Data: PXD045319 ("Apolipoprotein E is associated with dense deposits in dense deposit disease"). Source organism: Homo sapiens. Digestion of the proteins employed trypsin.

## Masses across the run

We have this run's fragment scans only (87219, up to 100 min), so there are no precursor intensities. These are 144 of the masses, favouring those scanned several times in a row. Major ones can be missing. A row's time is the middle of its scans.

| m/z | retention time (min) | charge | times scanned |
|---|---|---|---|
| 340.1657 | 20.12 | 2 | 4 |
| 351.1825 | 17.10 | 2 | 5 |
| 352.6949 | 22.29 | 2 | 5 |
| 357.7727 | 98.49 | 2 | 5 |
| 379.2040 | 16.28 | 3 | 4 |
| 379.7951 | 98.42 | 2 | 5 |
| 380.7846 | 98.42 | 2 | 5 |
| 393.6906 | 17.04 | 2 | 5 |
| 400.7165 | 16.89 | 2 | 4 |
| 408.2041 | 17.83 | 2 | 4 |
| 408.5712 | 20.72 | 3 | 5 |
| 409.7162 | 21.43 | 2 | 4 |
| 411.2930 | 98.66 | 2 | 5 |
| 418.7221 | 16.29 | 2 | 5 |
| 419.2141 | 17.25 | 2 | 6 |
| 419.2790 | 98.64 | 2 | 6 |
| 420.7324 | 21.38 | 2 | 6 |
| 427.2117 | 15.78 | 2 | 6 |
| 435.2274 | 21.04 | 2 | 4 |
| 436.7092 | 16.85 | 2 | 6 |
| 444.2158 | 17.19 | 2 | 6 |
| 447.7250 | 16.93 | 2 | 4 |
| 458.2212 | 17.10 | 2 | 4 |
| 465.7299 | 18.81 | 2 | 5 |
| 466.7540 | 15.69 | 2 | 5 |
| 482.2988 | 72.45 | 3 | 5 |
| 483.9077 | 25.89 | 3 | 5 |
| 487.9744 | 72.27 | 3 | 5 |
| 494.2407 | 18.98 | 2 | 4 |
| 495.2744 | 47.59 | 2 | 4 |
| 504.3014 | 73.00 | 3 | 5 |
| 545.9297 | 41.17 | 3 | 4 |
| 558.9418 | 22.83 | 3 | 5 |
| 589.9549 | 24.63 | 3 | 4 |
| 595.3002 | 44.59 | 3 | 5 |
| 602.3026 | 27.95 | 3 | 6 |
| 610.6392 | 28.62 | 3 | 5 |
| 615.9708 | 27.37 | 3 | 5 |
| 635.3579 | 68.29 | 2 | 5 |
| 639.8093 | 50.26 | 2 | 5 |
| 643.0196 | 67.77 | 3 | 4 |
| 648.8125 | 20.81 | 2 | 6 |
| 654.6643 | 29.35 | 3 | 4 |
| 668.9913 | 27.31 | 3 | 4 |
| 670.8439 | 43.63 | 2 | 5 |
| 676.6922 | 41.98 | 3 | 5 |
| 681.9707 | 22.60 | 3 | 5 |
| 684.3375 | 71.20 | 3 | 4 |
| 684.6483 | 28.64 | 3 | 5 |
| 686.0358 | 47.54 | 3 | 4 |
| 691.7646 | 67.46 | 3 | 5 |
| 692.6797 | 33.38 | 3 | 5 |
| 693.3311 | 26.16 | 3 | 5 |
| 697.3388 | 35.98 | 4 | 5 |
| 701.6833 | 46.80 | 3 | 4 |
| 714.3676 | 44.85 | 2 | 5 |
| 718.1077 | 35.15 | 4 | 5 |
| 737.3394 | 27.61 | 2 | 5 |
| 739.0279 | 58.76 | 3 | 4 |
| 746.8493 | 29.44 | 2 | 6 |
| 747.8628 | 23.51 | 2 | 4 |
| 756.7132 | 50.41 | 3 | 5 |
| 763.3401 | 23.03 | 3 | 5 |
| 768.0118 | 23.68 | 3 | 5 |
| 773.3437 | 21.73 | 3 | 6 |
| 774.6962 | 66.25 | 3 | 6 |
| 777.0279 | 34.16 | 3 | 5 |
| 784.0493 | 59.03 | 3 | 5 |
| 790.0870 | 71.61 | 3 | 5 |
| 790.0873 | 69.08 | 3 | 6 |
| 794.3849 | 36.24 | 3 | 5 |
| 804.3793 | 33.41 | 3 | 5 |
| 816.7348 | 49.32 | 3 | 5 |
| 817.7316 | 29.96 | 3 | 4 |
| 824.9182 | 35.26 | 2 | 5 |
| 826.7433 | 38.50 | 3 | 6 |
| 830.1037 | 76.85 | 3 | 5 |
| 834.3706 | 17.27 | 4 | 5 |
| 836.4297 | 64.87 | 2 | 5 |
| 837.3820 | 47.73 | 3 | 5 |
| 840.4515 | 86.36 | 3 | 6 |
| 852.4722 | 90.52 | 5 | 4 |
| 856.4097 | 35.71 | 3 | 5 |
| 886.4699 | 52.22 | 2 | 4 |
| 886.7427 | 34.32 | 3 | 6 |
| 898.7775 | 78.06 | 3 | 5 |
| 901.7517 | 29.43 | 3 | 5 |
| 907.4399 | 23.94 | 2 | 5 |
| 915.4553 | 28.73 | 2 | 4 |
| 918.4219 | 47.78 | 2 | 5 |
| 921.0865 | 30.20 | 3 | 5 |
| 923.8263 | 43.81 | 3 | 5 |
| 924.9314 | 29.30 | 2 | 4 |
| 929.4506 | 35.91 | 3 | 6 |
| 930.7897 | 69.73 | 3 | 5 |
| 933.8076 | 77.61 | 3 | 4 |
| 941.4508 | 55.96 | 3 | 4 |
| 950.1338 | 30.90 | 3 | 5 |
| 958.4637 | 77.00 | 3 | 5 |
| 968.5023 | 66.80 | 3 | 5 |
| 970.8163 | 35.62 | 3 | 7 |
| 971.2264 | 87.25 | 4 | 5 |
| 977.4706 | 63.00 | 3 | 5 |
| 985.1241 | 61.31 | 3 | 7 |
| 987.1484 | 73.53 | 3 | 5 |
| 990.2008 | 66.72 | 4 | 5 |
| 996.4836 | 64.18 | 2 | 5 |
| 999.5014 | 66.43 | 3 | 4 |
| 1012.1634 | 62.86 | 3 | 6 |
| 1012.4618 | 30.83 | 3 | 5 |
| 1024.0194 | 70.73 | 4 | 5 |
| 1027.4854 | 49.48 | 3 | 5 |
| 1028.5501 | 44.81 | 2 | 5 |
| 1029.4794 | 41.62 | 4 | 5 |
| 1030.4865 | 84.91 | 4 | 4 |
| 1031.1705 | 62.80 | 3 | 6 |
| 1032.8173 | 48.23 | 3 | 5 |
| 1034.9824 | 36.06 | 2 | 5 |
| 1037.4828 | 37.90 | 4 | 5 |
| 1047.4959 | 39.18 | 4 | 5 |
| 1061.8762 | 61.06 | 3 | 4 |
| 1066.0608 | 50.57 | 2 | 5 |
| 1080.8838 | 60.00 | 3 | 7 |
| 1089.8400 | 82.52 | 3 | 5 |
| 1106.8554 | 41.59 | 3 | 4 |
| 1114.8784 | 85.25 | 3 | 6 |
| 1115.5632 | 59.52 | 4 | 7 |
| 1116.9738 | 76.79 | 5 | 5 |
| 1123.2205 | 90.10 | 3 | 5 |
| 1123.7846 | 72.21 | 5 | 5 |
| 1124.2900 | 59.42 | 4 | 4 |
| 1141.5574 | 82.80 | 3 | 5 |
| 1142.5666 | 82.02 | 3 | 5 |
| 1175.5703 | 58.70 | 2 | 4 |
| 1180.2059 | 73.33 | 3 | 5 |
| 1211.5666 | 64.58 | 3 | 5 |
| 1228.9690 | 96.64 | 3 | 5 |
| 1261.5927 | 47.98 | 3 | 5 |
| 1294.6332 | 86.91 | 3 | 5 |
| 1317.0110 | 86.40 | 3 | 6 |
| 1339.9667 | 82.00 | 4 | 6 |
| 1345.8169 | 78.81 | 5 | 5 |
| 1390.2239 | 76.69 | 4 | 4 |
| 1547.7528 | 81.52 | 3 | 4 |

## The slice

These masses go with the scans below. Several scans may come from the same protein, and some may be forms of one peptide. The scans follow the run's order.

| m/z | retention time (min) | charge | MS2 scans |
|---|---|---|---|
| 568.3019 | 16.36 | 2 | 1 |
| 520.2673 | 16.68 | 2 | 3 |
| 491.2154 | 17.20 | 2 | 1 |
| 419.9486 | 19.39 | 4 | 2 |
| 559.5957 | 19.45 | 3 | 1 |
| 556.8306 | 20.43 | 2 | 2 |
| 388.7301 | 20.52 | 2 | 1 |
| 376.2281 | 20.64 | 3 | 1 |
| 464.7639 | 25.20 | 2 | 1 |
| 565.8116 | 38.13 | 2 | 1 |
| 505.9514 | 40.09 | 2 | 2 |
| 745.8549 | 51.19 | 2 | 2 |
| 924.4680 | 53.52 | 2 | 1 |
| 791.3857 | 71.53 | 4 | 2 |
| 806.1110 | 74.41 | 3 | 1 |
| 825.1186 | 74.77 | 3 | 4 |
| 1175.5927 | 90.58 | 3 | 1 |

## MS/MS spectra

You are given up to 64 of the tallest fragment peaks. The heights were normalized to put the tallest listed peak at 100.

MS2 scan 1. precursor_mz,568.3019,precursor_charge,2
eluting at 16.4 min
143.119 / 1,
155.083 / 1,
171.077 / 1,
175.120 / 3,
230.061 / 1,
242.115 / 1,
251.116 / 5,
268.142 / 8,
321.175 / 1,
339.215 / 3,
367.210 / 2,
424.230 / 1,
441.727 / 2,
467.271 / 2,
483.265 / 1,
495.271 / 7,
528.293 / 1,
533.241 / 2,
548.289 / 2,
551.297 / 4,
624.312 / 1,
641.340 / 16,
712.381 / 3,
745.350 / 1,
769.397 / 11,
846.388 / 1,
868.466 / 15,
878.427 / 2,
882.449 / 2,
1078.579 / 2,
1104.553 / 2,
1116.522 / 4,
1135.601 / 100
Best match: not identified

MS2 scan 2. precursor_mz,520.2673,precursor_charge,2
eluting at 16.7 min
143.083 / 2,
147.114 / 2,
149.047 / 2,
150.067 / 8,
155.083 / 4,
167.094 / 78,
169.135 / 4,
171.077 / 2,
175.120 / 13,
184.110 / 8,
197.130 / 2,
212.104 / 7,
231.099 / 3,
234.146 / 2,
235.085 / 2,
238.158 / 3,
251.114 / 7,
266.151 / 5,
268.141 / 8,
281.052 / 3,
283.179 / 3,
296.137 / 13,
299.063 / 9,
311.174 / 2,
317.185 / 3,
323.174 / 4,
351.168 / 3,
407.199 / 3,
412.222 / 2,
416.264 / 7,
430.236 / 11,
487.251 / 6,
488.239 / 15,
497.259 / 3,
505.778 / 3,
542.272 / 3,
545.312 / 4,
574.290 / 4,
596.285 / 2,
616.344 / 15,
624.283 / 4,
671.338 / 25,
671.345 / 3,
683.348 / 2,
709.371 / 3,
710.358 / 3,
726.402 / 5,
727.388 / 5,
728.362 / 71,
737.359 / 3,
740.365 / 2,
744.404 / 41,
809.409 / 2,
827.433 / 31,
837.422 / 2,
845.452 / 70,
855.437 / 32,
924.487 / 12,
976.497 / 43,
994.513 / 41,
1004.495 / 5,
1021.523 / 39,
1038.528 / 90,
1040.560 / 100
Best match: H[Carbamidomethyl]TQAELQR
Posterior probability: 0.85
Protein: Laminin subunit beta-2 (LAMB2, P55268)
Assigned peaks: [(175.12, "y1 +R"), (416.26, "y3 +LQ"), (545.31, "y4 +E"), (616.34, "y5 +A"), (744.40, "y6 +Q"), (845.45, "y7 +T"), (296.14, "b2 +H[Carbamidomethyl]T"), (624.28, "b5 +QAE"), (737.36, "b6 +L"), (167.09, "a1"), (268.14, "a2"), (596.29, "a5"), (709.37, "a6")]

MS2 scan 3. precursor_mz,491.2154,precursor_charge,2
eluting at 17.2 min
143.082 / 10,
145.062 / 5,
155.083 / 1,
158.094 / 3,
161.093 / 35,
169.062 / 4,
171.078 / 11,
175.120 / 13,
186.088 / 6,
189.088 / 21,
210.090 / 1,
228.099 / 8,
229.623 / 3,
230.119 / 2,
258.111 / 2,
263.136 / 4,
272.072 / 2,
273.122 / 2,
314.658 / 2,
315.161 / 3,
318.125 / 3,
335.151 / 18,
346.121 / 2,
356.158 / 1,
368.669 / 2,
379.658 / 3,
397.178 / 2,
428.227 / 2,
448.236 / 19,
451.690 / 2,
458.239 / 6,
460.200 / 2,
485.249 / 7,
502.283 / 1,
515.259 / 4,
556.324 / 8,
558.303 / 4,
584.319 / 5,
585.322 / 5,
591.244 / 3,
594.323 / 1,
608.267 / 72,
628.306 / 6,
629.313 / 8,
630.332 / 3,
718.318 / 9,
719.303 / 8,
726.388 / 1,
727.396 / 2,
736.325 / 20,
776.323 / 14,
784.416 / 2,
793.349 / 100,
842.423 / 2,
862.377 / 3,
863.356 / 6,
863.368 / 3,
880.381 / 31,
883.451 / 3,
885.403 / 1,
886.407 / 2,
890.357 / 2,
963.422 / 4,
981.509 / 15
Best match: TSGQC[Carbamidomethyl]LC[Carbamidomethyl]R
Posterior probability: 0.99
Protein: Laminin subunit beta-2 (LAMB2, P55268)
Assigned peaks: [(175.12, "y1 +R"), (335.15, "y2 +C[Carbamidomethyl]"), (448.24, "y3 +L"), (608.27, "y4 +C[Carbamidomethyl]"), (736.33, "y5 +Q"), (368.67, "y5++"), (793.35, "y6 +G"), (397.18, "y6++"), (880.38, "y7 +S"), (189.09, "b2 +TS"), (158.09, "y1-NH3"), (318.13, "y2-NH3"), (591.24, "y4-NH3"), (719.30, "y5-NH3"), (776.32, "y6-NH3"), (862.38, "y7-H2O"), (863.36, "y7-NH3"), (171.08, "b2-H2O"), (228.10, "b3-H2O"), (356.16, "b4-H2O"), (161.09, "a2"), (145.06, "internal SG"), (186.09, "internal GQ"), (273.12, "internal SGQ"), (346.12, "internal GQC[Carbamidomethyl]")]

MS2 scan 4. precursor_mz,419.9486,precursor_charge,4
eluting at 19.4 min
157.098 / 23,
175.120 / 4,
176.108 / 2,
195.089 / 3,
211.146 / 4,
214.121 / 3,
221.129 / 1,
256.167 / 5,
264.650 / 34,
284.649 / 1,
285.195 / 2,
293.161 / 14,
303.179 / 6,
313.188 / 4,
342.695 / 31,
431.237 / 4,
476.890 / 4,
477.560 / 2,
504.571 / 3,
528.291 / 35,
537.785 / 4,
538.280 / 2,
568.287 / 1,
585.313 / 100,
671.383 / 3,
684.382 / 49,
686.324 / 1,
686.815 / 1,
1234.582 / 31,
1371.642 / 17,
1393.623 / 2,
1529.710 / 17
Best match: FTGHC[Carbamidomethyl]SC[Carbamidomethyl]RPGVSGVR
Posterior probability: 0.99
Protein: Laminin subunit beta-2 (LAMB2, P55268)
Assigned peaks: [(175.12, "y1 +R"), (671.38, "y7"), (537.79, "y10++ +SC[Carbamidomethyl]R"), (1234.58, "y11 +C[Carbamidomethyl]"), (1371.64, "y12 +H"), (686.32, "y12++"), (476.89, "y13+++ +G"), (1529.71, "y14 +T"), (221.13, "a2")]
Probably co-isolated: GVVGPQGAR (2+), giving b2 157.10, b3 256.17, y3 303.18, b4 313.19, y4 431.24, y5 528.29, y6 585.31, y7 684.38

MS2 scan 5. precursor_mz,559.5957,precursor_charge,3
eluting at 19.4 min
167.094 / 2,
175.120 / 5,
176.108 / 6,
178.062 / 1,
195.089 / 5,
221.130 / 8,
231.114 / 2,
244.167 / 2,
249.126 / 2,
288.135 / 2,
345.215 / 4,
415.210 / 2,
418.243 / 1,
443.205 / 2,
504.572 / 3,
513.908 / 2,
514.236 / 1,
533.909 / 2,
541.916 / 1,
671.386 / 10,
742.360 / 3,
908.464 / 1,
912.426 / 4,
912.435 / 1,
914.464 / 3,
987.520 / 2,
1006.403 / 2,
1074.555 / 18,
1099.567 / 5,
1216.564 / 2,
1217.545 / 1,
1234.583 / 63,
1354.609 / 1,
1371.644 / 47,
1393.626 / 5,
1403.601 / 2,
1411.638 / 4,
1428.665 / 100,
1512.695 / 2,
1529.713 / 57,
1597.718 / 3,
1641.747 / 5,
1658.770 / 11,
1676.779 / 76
The same neutral mass as scan 4, in a different charge state and at about the same time. Shared peaks include that scan's y1, y7, y11, y12 and y14.
Best match: FTGHC[Carbamidomethyl]SC[Carbamidomethyl]RPGVSGVR
Posterior probability: 0.99
Protein: Laminin subunit beta-2 (LAMB2, P55268)
Assigned peaks: [(175.12, "y1 +R"), (418.24, "y4 +SGV"), (671.39, "y7 +PGV"), (987.52, "y9 +C[Carbamidomethyl]R"), (1074.56, "y10 +S"), (1234.58, "y11 +C[Carbamidomethyl]"), (1371.64, "y12 +H"), (1428.67, "y13 +G"), (1529.71, "y14 +T"), (249.13, "b2 +FT"), (443.21, "b4 +GH"), (1006.40, "b8"), (1403.60, "b13"), (1216.56, "y11-H2O"), (1354.61, "y12-NH3"), (1411.64, "y13-NH3"), (1512.70, "y14-NH3"), (231.11, "b2-H2O"), (288.14, "b3-H2O"), (221.13, "a2"), (415.21, "a4"), (1676.78, "prec"), (167.09, "internal GH-CO"), (195.09, "internal GH")]

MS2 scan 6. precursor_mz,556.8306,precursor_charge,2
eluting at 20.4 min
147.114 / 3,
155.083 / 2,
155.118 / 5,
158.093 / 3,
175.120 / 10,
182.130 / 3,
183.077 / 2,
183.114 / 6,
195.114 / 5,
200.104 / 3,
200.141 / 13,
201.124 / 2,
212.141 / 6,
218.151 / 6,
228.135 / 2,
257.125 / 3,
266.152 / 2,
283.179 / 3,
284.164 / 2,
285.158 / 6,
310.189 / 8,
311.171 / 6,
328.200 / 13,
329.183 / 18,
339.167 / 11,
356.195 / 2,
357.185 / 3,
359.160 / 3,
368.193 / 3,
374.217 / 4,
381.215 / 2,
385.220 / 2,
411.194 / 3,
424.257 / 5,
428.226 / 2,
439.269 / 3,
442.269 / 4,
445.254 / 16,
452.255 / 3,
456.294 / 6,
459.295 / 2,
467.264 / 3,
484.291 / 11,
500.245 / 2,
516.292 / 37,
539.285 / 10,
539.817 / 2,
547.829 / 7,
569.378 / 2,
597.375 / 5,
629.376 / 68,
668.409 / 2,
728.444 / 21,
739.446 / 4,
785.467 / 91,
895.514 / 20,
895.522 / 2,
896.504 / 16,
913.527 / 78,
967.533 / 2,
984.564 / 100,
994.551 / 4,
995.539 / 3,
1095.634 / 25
Best match: KAQGVLAAQAR
Posterior probability: 0.99
Protein: Laminin subunit beta-2 (LAMB2, P55268)
Assigned peaks: [(175.12, "y1 +R"), (374.22, "y3 +QA"), (445.25, "y4 +A"), (516.29, "y5 +A"), (629.38, "y6 +L"), (728.44, "y7 +V"), (785.47, "y8 +G"), (913.53, "y9 +Q"), (984.56, "y10 +A"), (200.14, "b2 +KA"), (328.20, "b3 +Q"), (385.22, "b4 +G"), (484.29, "b5 +V"), (597.38, "b6 +L"), (668.41, "b7 +A"), (739.45, "b8 +A"), (158.09, "y1-NH3"), (428.23, "y4-NH3"), (896.50, "y9-NH3"), (967.53, "y10-NH3"), (182.13, "b2-H2O"), (183.11, "b2-NH3"), (310.19, "b3-H2O"), (311.17, "b3-NH3"), (368.19, "b4-NH3"), (467.26, "b5-NH3"), (456.29, "a5"), (569.38, "a6"), (547.83, "prec-H2O++"), (200.10, "internal AQ"), (257.13, "internal AQG"), (285.16, "internal QGV"), (356.20, "internal AQGV")]

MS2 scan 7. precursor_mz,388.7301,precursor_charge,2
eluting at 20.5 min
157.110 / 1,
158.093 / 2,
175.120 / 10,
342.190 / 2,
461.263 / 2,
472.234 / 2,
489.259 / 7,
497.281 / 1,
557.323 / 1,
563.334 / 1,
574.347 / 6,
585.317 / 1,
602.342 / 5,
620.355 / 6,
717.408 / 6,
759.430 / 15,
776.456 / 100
Best match: RGPPPPR
Posterior probability: 0.90
Protein: RNA-binding motif protein, X-linked-like-2 (RBMXL2, O75526) (or a close relative)
Assigned peaks: [(175.12, "y1 +R"), (563.33, "y5"), (620.36, "y6 +G"), (602.34, "b6"), (157.11, "y1-H2O"), (158.09, "y1-NH3"), (585.32, "b6-NH3"), (574.35, "a6"), (776.46, "prec")]

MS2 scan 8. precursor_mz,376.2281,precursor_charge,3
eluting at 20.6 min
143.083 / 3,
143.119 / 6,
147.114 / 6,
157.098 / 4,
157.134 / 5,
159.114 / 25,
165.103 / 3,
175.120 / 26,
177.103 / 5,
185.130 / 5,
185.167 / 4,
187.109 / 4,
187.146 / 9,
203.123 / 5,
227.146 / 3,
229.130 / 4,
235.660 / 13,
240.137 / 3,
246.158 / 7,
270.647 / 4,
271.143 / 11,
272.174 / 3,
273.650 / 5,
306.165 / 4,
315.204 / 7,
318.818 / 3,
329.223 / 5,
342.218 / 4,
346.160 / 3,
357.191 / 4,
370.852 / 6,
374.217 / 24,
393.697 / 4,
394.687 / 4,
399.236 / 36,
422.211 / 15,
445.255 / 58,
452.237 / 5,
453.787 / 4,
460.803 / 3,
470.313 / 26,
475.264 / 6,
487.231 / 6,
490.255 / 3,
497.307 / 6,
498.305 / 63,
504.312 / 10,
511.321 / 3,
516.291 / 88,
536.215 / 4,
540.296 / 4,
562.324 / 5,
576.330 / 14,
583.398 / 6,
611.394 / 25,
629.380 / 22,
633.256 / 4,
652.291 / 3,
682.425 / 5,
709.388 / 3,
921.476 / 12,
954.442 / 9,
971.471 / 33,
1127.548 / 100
Relative to scan 6, the neutral mass is about 14.02 Da heavier. Recurring here: scan 6's y1, y3, y4, y5 and y6. Shifted by that mass: scan 6's b3 to 342.22, b4 to 399.24, b5 to 498.31, b6 to 611.39, b7 to 682.43.
Best match: K[Methyl]AQGVLAAQAR
Posterior probability: 0.90
Protein: Laminin subunit beta-2 (LAMB2, P55268)
Assigned peaks: [(175.12, "y1 +R"), (246.16, "y2 +A"), (374.22, "y3 +Q"), (445.26, "y4 +A"), (516.29, "y5 +A"), (629.38, "y6 +L"), (342.22, "b3 +K[Methyl]AQ"), (399.24, "b4 +G"), (498.31, "b5 +V"), (611.39, "b6 +L"), (682.43, "b7 +A"), (229.13, "y2-NH3"), (357.19, "y3-NH3"), (470.31, "a5"), (583.40, "a6"), (143.08, "internal AA"), (157.10, "internal GV"), (157.13, "internal LA-CO"), (185.13, "internal LA"), (271.14, "internal AAQ")]

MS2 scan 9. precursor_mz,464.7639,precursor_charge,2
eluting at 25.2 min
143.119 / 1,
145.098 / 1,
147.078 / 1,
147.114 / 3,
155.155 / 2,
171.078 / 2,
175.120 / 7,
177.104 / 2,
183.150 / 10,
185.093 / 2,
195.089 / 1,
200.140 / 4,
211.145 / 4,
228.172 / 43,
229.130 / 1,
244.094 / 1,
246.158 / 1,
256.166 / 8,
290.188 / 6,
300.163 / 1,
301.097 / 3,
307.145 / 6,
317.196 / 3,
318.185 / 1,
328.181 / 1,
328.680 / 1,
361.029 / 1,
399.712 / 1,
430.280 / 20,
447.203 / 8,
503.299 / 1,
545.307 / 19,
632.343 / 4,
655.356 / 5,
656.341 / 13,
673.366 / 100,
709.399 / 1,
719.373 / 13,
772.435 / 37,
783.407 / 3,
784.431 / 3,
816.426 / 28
Best match: [Carbamidomethyl]-VVQDLAAR
Posterior probability: 0.85
Protein: Laminin subunit beta-2 (LAMB2, P55268)
Assigned peaks: [(175.12, "y1 +R"), (246.16, "y2 +A"), (317.20, "y3 +A"), (430.28, "y4 +L"), (545.31, "y5 +D"), (673.37, "y6 +Q"), (772.44, "y7 +V"), (256.17, "b2 +[Carbamidomethyl]-VV"), (229.13, "y2-NH3"), (655.36, "y6-H2O"), (656.34, "y6-NH3"), (328.18, "y6-H2O++"), (228.17, "a2"), (244.09, "internal QD")]

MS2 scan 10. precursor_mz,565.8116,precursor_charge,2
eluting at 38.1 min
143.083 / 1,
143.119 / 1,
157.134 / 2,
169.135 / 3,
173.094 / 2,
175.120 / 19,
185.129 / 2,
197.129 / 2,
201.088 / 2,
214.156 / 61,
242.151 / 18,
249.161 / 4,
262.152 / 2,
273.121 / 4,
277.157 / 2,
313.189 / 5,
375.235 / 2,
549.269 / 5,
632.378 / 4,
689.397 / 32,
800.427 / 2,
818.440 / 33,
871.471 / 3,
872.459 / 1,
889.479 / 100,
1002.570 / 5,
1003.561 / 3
Best match: [Carbamidomethyl]-ALAEGGSILSR
Posterior probability: 0.75
Protein: Laminin subunit beta-2 (LAMB2, P55268), if the peptide is right
Assigned peaks: [(175.12, "y1 +R"), (262.15, "y2 +S"), (375.24, "y3 +L"), (632.38, "y6 +GSI"), (689.40, "y7 +G"), (818.44, "y8 +E"), (889.48, "y9 +A"), (1002.57, "y10 +L"), (242.15, "b2 +[Carbamidomethyl]-AL"), (313.19, "b3 +A"), (800.43, "y8-H2O"), (871.47, "y9-H2O"), (872.46, "y9-NH3"), (214.16, "a2"), (157.13, "internal LA-CO"), (173.09, "internal AE-CO"), (185.13, "internal LA"), (201.09, "internal AE")]

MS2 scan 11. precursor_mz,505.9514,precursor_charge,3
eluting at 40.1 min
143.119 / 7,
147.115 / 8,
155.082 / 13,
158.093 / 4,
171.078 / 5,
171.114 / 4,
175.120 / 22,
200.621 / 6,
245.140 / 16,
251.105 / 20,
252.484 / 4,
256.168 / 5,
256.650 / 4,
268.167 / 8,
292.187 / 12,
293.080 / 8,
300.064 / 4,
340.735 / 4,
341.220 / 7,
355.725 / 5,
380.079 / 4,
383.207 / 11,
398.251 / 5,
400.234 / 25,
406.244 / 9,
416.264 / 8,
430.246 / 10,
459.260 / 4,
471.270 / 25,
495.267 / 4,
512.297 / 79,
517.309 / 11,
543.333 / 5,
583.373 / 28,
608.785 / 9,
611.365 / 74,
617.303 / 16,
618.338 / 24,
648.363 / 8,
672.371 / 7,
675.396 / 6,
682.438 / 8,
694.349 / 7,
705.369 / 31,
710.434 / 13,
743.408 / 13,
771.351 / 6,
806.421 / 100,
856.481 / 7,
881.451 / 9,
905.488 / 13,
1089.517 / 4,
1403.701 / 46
Best match: RIQNVVTSFAPQR
Posterior probability: 0.99
Protein: Laminin subunit beta-2 (LAMB2, P55268)
Assigned peaks: [(175.12, "y1 +R"), (400.23, "y3 +PQ"), (200.62, "y3++"), (471.27, "y4 +A"), (618.34, "y5 +F"), (705.37, "y6 +S"), (806.42, "y7 +T"), (905.49, "y8 +V"), (398.25, "b3 +RIQ"), (512.30, "b4 +N"), (256.65, "b4++"), (611.37, "b5 +V"), (710.43, "b6 +V"), (355.73, "b6++"), (406.24, "b7++ +T"), (158.09, "y1-NH3"), (383.21, "y3-NH3"), (495.27, "b4-NH3"), (583.37, "a5"), (682.44, "a6")]

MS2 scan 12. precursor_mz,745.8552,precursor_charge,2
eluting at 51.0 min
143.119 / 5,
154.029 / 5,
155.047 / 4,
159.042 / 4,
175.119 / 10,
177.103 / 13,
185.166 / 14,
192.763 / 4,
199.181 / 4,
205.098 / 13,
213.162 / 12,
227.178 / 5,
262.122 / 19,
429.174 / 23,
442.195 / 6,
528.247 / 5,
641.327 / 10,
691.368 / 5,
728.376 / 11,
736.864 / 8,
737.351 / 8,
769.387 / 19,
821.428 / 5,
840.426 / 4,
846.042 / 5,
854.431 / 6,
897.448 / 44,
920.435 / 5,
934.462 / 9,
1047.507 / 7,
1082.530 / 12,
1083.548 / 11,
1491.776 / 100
Best match: GFGFGQGAGALVH[Carbamidomethyl]SE
Posterior probability: 0.65
Other possibilities: GFGFGQGAGALVHSE[Carbamidomethyl] [0.05]
The peaks do not settle the modification site.
Protein: Cysteine and glycine-rich protein 1 (CSRP1, P21291), if the peptide is right
Assigned peaks under the best match: [(429.17, "y3 +H[Carbamidomethyl]SE"), (528.25, "y4 +V"), (641.33, "y5 +L"), (769.39, "y7 +GA"), (840.43, "y8 +A"), (897.45, "y9 +G"), (1082.53, "y11 +GQ"), (205.10, "b2 +GF"), (262.12, "b3 +G"), (177.10, "a2"), (737.35, "prec-NH3++"), (185.17, "internal LV-CO"), (213.16, "internal LV")]

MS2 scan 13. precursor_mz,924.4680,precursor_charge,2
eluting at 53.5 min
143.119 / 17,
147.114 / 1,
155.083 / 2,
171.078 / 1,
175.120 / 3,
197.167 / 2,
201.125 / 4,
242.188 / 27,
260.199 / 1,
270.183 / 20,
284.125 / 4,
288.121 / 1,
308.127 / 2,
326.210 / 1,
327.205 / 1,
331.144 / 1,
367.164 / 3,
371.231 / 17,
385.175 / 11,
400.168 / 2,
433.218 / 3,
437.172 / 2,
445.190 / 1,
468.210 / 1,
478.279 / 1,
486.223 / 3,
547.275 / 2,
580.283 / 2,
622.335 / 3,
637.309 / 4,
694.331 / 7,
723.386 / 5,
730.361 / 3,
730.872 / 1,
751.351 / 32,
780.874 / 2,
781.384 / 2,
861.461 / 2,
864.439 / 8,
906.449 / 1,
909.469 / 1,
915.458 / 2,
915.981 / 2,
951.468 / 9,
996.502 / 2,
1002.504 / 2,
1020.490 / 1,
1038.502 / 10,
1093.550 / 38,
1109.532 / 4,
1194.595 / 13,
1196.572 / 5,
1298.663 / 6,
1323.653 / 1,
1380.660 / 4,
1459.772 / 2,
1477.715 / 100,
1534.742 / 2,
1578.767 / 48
Best match: [Carbamidomethyl]-LVTPGETPSWTGSGFVR
Posterior probability: 0.70
Protein: Laminin subunit beta-2 (LAMB2, P55268), if the peptide is right
Assigned peaks: [(175.12, "y1 +R"), (478.28, "y4 +GFV"), (622.34, "y6 +GS"), (723.39, "y7 +T"), (909.47, "y8 +W"), (996.50, "y9 +S"), (1093.55, "y10 +P"), (547.28, "y10++"), (1194.60, "y11 +T"), (1323.65, "y12 +E"), (1380.66, "y13 +G"), (1477.72, "y14 +P"), (1578.77, "y15 +T"), (270.18, "b2 +[Carbamidomethyl]-LV"), (371.23, "b3 +T"), (730.36, "y14-H2O++"), (780.87, "y15-H2O++"), (143.12, "a1"), (242.19, "a2"), (915.46, "prec-H2O++"), (155.08, "internal PG"), (201.13, "internal VT"), (284.13, "internal PGE"), (288.12, "internal GET"), (385.18, "internal TPGE")]

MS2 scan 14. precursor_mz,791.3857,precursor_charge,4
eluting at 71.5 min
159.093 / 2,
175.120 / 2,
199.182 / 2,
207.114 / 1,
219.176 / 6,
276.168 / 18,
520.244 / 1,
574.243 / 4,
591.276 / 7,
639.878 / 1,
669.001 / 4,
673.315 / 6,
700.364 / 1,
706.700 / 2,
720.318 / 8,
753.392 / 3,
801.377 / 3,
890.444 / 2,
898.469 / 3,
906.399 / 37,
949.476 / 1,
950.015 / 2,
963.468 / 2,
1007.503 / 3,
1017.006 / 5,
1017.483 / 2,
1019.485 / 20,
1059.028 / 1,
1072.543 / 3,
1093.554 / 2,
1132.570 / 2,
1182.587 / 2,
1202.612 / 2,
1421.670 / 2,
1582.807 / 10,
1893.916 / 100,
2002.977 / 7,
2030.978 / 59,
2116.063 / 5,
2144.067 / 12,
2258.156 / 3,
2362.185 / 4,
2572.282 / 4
Best match: RC[Carbamidomethyl]EQVQPGYFRPFLDHLIWEAEDTR
Posterior probability: 0.99
Protein: Laminin subunit beta-2 (LAMB2, P55268)
Assigned peaks: [(175.12, "y1 +R"), (276.17, "y2 +T"), (520.24, "y4 +ED"), (591.28, "y5 +A"), (720.32, "y6 +E"), (906.40, "y7 +W"), (1019.49, "y8 +I"), (1132.57, "y9 +L"), (949.48, "y15++"), (2362.19, "y19"), (574.24, "b4"), (673.32, "b5 +V"), (801.38, "b6 +Q"), (1421.67, "b11"), (1893.92, "b15"), (2030.98, "b16 +H"), (2144.07, "b17 +L"), (1072.54, "b17++"), (2572.28, "b20 +IWE"), (2002.98, "a16"), (2116.06, "a17"), (159.09, "W immonium")]

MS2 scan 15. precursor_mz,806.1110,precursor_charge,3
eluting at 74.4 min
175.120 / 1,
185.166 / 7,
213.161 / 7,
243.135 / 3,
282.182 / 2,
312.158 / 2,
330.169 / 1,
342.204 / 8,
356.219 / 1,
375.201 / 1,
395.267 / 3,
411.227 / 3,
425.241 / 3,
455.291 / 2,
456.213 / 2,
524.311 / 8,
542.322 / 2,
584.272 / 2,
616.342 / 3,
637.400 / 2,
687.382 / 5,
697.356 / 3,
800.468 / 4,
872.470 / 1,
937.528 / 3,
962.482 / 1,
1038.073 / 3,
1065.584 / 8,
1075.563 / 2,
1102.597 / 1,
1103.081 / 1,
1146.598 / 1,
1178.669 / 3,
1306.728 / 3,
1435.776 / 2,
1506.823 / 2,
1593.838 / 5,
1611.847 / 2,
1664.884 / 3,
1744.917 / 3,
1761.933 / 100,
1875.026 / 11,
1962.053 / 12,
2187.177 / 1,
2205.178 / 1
Best match: VLELSIPASAEQIQHLAGAIAER
Posterior probability: 0.99
Protein: Laminin subunit beta-2 (LAMB2, P55268)
Assigned peaks: [(175.12, "y1 +R"), (375.20, "y3 +AE"), (616.34, "y6 +GAI"), (687.38, "y7 +A"), (800.47, "y8 +L"), (937.53, "y9 +H"), (1065.58, "y10 +Q"), (1178.67, "y11 +I"), (1306.73, "y12 +Q"), (1435.78, "y13 +E"), (1506.82, "y14 +A"), (1593.84, "y15 +S"), (1664.88, "y16 +A"), (1761.93, "y17 +P"), (1875.03, "y18 +I"), (1962.05, "y19 +S"), (1038.07, "y20++ +L"), (1102.60, "y21++ +E"), (213.16, "b2 +VL"), (342.20, "b3 +E"), (455.29, "b4 +L"), (542.32, "b5 +S"), (1744.92, "y17-NH3"), (872.47, "y17-H2O++"), (524.31, "b5-H2O"), (637.40, "b6-H2O"), (185.17, "a2"), (243.14, "internal LE"), (282.18, "internal IPA"), (312.16, "internal ELS-H2O"), (330.17, "internal ELS"), (356.22, "internal LEL"), (456.21, "internal PASAE"), (584.27, "internal PASAEQ")]

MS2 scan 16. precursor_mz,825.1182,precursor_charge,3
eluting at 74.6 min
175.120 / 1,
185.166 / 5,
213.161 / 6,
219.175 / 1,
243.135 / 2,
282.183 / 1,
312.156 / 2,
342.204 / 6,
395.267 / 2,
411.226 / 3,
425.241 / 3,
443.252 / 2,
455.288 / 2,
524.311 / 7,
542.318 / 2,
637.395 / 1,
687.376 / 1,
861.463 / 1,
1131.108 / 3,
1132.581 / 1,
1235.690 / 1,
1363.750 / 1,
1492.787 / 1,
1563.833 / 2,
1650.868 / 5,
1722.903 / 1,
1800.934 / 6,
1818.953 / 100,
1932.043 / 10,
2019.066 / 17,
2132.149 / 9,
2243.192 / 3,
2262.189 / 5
Against scan 15, this peptide measures about 57.02 Da heavier. The peaks in common include scan 15's b2, b3, b4, b5, y1 and y7. Moved by the same mass: that scan's y11 to 1235.69, y12 to 1363.75, y13 to 1492.79, y14 to 1563.83, y15 to 1650.87.
Best match: VLELSIPASAEQIQH[Carbamidomethyl]LAGAIAER
Posterior probability: 0.70
Protein: Laminin subunit beta-2 (LAMB2, P55268), if the peptide is right
Assigned peaks: [(175.12, "y1 +R"), (687.38, "y7"), (1235.69, "y11"), (1363.75, "y12 +Q"), (1492.79, "y13 +E"), (1563.83, "y14 +A"), (1650.87, "y15 +S"), (861.46, "y16++ +A"), (1818.95, "y17 +P"), (1932.04, "y18 +I"), (2019.07, "y19 +S"), (2132.15, "y20 +L"), (1131.11, "y21++ +E"), (213.16, "b2 +VL"), (342.20, "b3 +E"), (455.29, "b4 +L"), (542.32, "b5 +S"), (1800.93, "y17-H2O"), (2243.19, "y21-H2O"), (524.31, "b5-H2O"), (637.40, "b6-H2O"), (185.17, "a2"), (243.14, "internal LE"), (282.18, "internal IPA"), (443.25, "internal LELS")]

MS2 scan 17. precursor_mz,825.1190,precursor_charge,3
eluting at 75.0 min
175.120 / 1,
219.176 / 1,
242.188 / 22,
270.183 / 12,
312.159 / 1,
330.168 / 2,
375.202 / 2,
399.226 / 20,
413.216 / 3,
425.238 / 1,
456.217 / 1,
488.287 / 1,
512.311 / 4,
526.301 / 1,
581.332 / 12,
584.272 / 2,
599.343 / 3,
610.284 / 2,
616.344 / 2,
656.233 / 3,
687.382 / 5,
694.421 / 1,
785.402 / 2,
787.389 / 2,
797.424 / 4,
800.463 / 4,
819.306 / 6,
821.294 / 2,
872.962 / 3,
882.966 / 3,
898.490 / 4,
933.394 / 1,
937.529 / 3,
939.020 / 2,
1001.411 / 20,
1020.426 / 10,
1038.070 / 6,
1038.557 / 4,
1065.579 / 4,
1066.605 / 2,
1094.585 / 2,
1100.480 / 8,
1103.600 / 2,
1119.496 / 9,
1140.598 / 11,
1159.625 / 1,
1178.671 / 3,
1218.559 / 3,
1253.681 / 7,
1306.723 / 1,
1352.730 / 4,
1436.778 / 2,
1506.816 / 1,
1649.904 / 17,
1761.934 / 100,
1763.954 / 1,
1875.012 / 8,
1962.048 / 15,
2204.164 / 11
Against scan 15, this peptide measures about 57.02 Da heavier. Recurring here: that scan's y10, y11, y12, y14, y17, y18, y19 and y20++. Shifted by that mass: scan 15's b2 to 270.18, b3 to 399.23, b4 to 512.31, b5 to 599.34.
Best match: [Carbamidomethyl]-VLELSIPASAEQIQHLAGAIAER
Posterior probability: 0.70
Protein: Laminin subunit beta-2 (LAMB2, P55268), if the peptide is right
Assigned peaks: [(175.12, "y1 +R"), (375.20, "y3 +AE"), (488.29, "y4 +I"), (616.34, "y6 +GA"), (687.38, "y7 +A"), (800.46, "y8 +L"), (937.53, "y9 +H"), (1065.58, "y10 +Q"), (1178.67, "y11 +I"), (1306.72, "y12 +Q"), (1506.82, "y14 +AE"), (797.42, "y15++ +S"), (1761.93, "y17 +PA"), (1875.01, "y18 +I"), (1962.05, "y19 +S"), (1038.07, "y20++ +L"), (2204.16, "y21 +E"), (270.18, "b2 +[Carbamidomethyl]-VL"), (399.23, "b3 +E"), (512.31, "b4 +L"), (599.34, "b5 +S"), (872.96, "y17-NH3++"), (581.33, "b5-H2O"), (694.42, "b6-H2O"), (242.19, "a2"), (312.16, "internal ELS-H2O"), (330.17, "internal ELS"), (584.27, "internal PASAEQ")]

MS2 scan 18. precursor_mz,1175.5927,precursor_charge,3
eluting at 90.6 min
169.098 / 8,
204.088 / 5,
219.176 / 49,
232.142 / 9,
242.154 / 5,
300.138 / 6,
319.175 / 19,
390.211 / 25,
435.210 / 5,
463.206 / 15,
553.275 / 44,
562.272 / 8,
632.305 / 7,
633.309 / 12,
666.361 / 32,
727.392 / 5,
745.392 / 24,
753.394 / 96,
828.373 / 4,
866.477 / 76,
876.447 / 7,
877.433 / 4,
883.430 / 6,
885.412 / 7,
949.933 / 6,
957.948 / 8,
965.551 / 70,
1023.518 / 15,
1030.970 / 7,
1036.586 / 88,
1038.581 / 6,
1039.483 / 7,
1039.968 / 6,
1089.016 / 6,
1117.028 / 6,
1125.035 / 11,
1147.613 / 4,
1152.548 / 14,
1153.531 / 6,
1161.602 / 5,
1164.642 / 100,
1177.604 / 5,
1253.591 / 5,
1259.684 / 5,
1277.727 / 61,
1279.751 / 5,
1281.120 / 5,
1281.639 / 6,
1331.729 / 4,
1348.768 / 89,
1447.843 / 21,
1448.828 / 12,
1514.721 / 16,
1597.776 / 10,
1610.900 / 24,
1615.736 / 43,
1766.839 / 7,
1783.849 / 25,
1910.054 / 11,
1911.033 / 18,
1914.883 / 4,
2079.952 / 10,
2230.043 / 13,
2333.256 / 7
Best match: EKMTQIM[Oxidation]FETFNVPAMYVAIQAVLSLYASGR
Posterior probability: 0.65
Other possibilities: EKM[Oxidation]TQIMFETFNVPAMYVAIQAVLSLYASGR [0.30]
The peaks do not settle the modification site.
Protein: Actin, alpha cardiac muscle 1 (ACTC1, P68032) (or a close relative)
Assigned peaks under the best match: [(232.14, "y2 +GR"), (319.18, "y3 +S"), (390.21, "y4 +A"), (553.28, "y5 +Y"), (666.36, "y6 +L"), (753.39, "y7 +S"), (866.48, "y8 +L"), (965.55, "y9 +V"), (1036.59, "y10 +A"), (1164.64, "y11 +Q"), (1277.73, "y12 +I"), (1348.77, "y13 +A"), (1447.84, "y14 +V"), (1610.90, "y15 +Y"), (1783.85, "b15"), (1914.88, "b16 +M"), (957.95, "b16++"), (1039.48, "b17++ +Y"), (1089.02, "b18++ +V"), (1147.61, "y11-NH3"), (1331.73, "y13-NH3"), (1766.84, "b15-NH3"), (883.43, "b15-H2O++"), (1030.97, "b17-NH3++"), (2230.04, "b19-H2O"), (169.10, "internal PA"), (242.15, "internal QI"), (300.14, "internal PAM"), (463.21, "internal PAMY"), (562.27, "internal PAMYV"), (633.31, "internal PAMYVA")]

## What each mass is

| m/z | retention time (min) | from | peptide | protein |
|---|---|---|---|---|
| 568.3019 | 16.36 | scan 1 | unlabelled | - |
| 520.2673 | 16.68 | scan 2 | H[Carbamidomethyl]TQAELQR | LAMB2 |
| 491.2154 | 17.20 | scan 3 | TSGQC[Carbamidomethyl]LC[Carbamidomethyl]R | LAMB2 |
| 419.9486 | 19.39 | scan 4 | FTGHC[Carbamidomethyl]SC[Carbamidomethyl]RPGVSGVR | LAMB2 |
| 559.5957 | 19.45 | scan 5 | FTGHC[Carbamidomethyl]SC[Carbamidomethyl]RPGVSGVR | LAMB2 |
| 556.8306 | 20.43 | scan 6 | KAQGVLAAQAR | LAMB2 |
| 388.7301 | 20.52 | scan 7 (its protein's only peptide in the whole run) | RGPPPPR | RBMXL2 (or a close relative) (rests on one peptide) |
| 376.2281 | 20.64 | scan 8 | K[Methyl]AQGVLAAQAR | LAMB2 |
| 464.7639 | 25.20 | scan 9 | [Carbamidomethyl]-VVQDLAAR | LAMB2 |
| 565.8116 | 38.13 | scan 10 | [Carbamidomethyl]-ALAEGGSILSR (uncertain) | LAMB2, if the peptide is right |
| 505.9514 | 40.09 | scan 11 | RIQNVVTSFAPQR | LAMB2 |
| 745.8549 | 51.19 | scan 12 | GFGFGQGAGALVH[Carbamidomethyl]SE (uncertain) | CSRP1, if the peptide is right |
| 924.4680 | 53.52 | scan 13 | [Carbamidomethyl]-LVTPGETPSWTGSGFVR (uncertain) | LAMB2, if the peptide is right |
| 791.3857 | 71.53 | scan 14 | RC[Carbamidomethyl]EQVQPGYFRPFLDHLIWEAEDTR | LAMB2 |
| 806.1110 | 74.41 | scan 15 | VLELSIPASAEQIQHLAGAIAER | LAMB2 |
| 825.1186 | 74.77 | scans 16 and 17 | [Carbamidomethyl]-VLELSIPASAEQIQHLAGAIAER (uncertain) | LAMB2, if the peptide is right |
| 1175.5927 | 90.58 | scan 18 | EKMTQIM[Oxidation]FETFNVPAMYVAIQAVLSLYASGR (site uncertain) | ACTC1 (or a close relative) |

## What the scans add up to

- Scans 2, 3, 4, 5, 6, 8, 9, 11, 14 and 15: 8 peptides of Laminin subunit beta-2 (LAMB2, P55268). These scans cover residues 107-119, 551-575, 846-853, 1158-1172, 1200-1207, 1458-1465, 1540-1562 and 1720-1730 of its 1798 residues. Scans 10, 13, 16 and 17 may belong here too.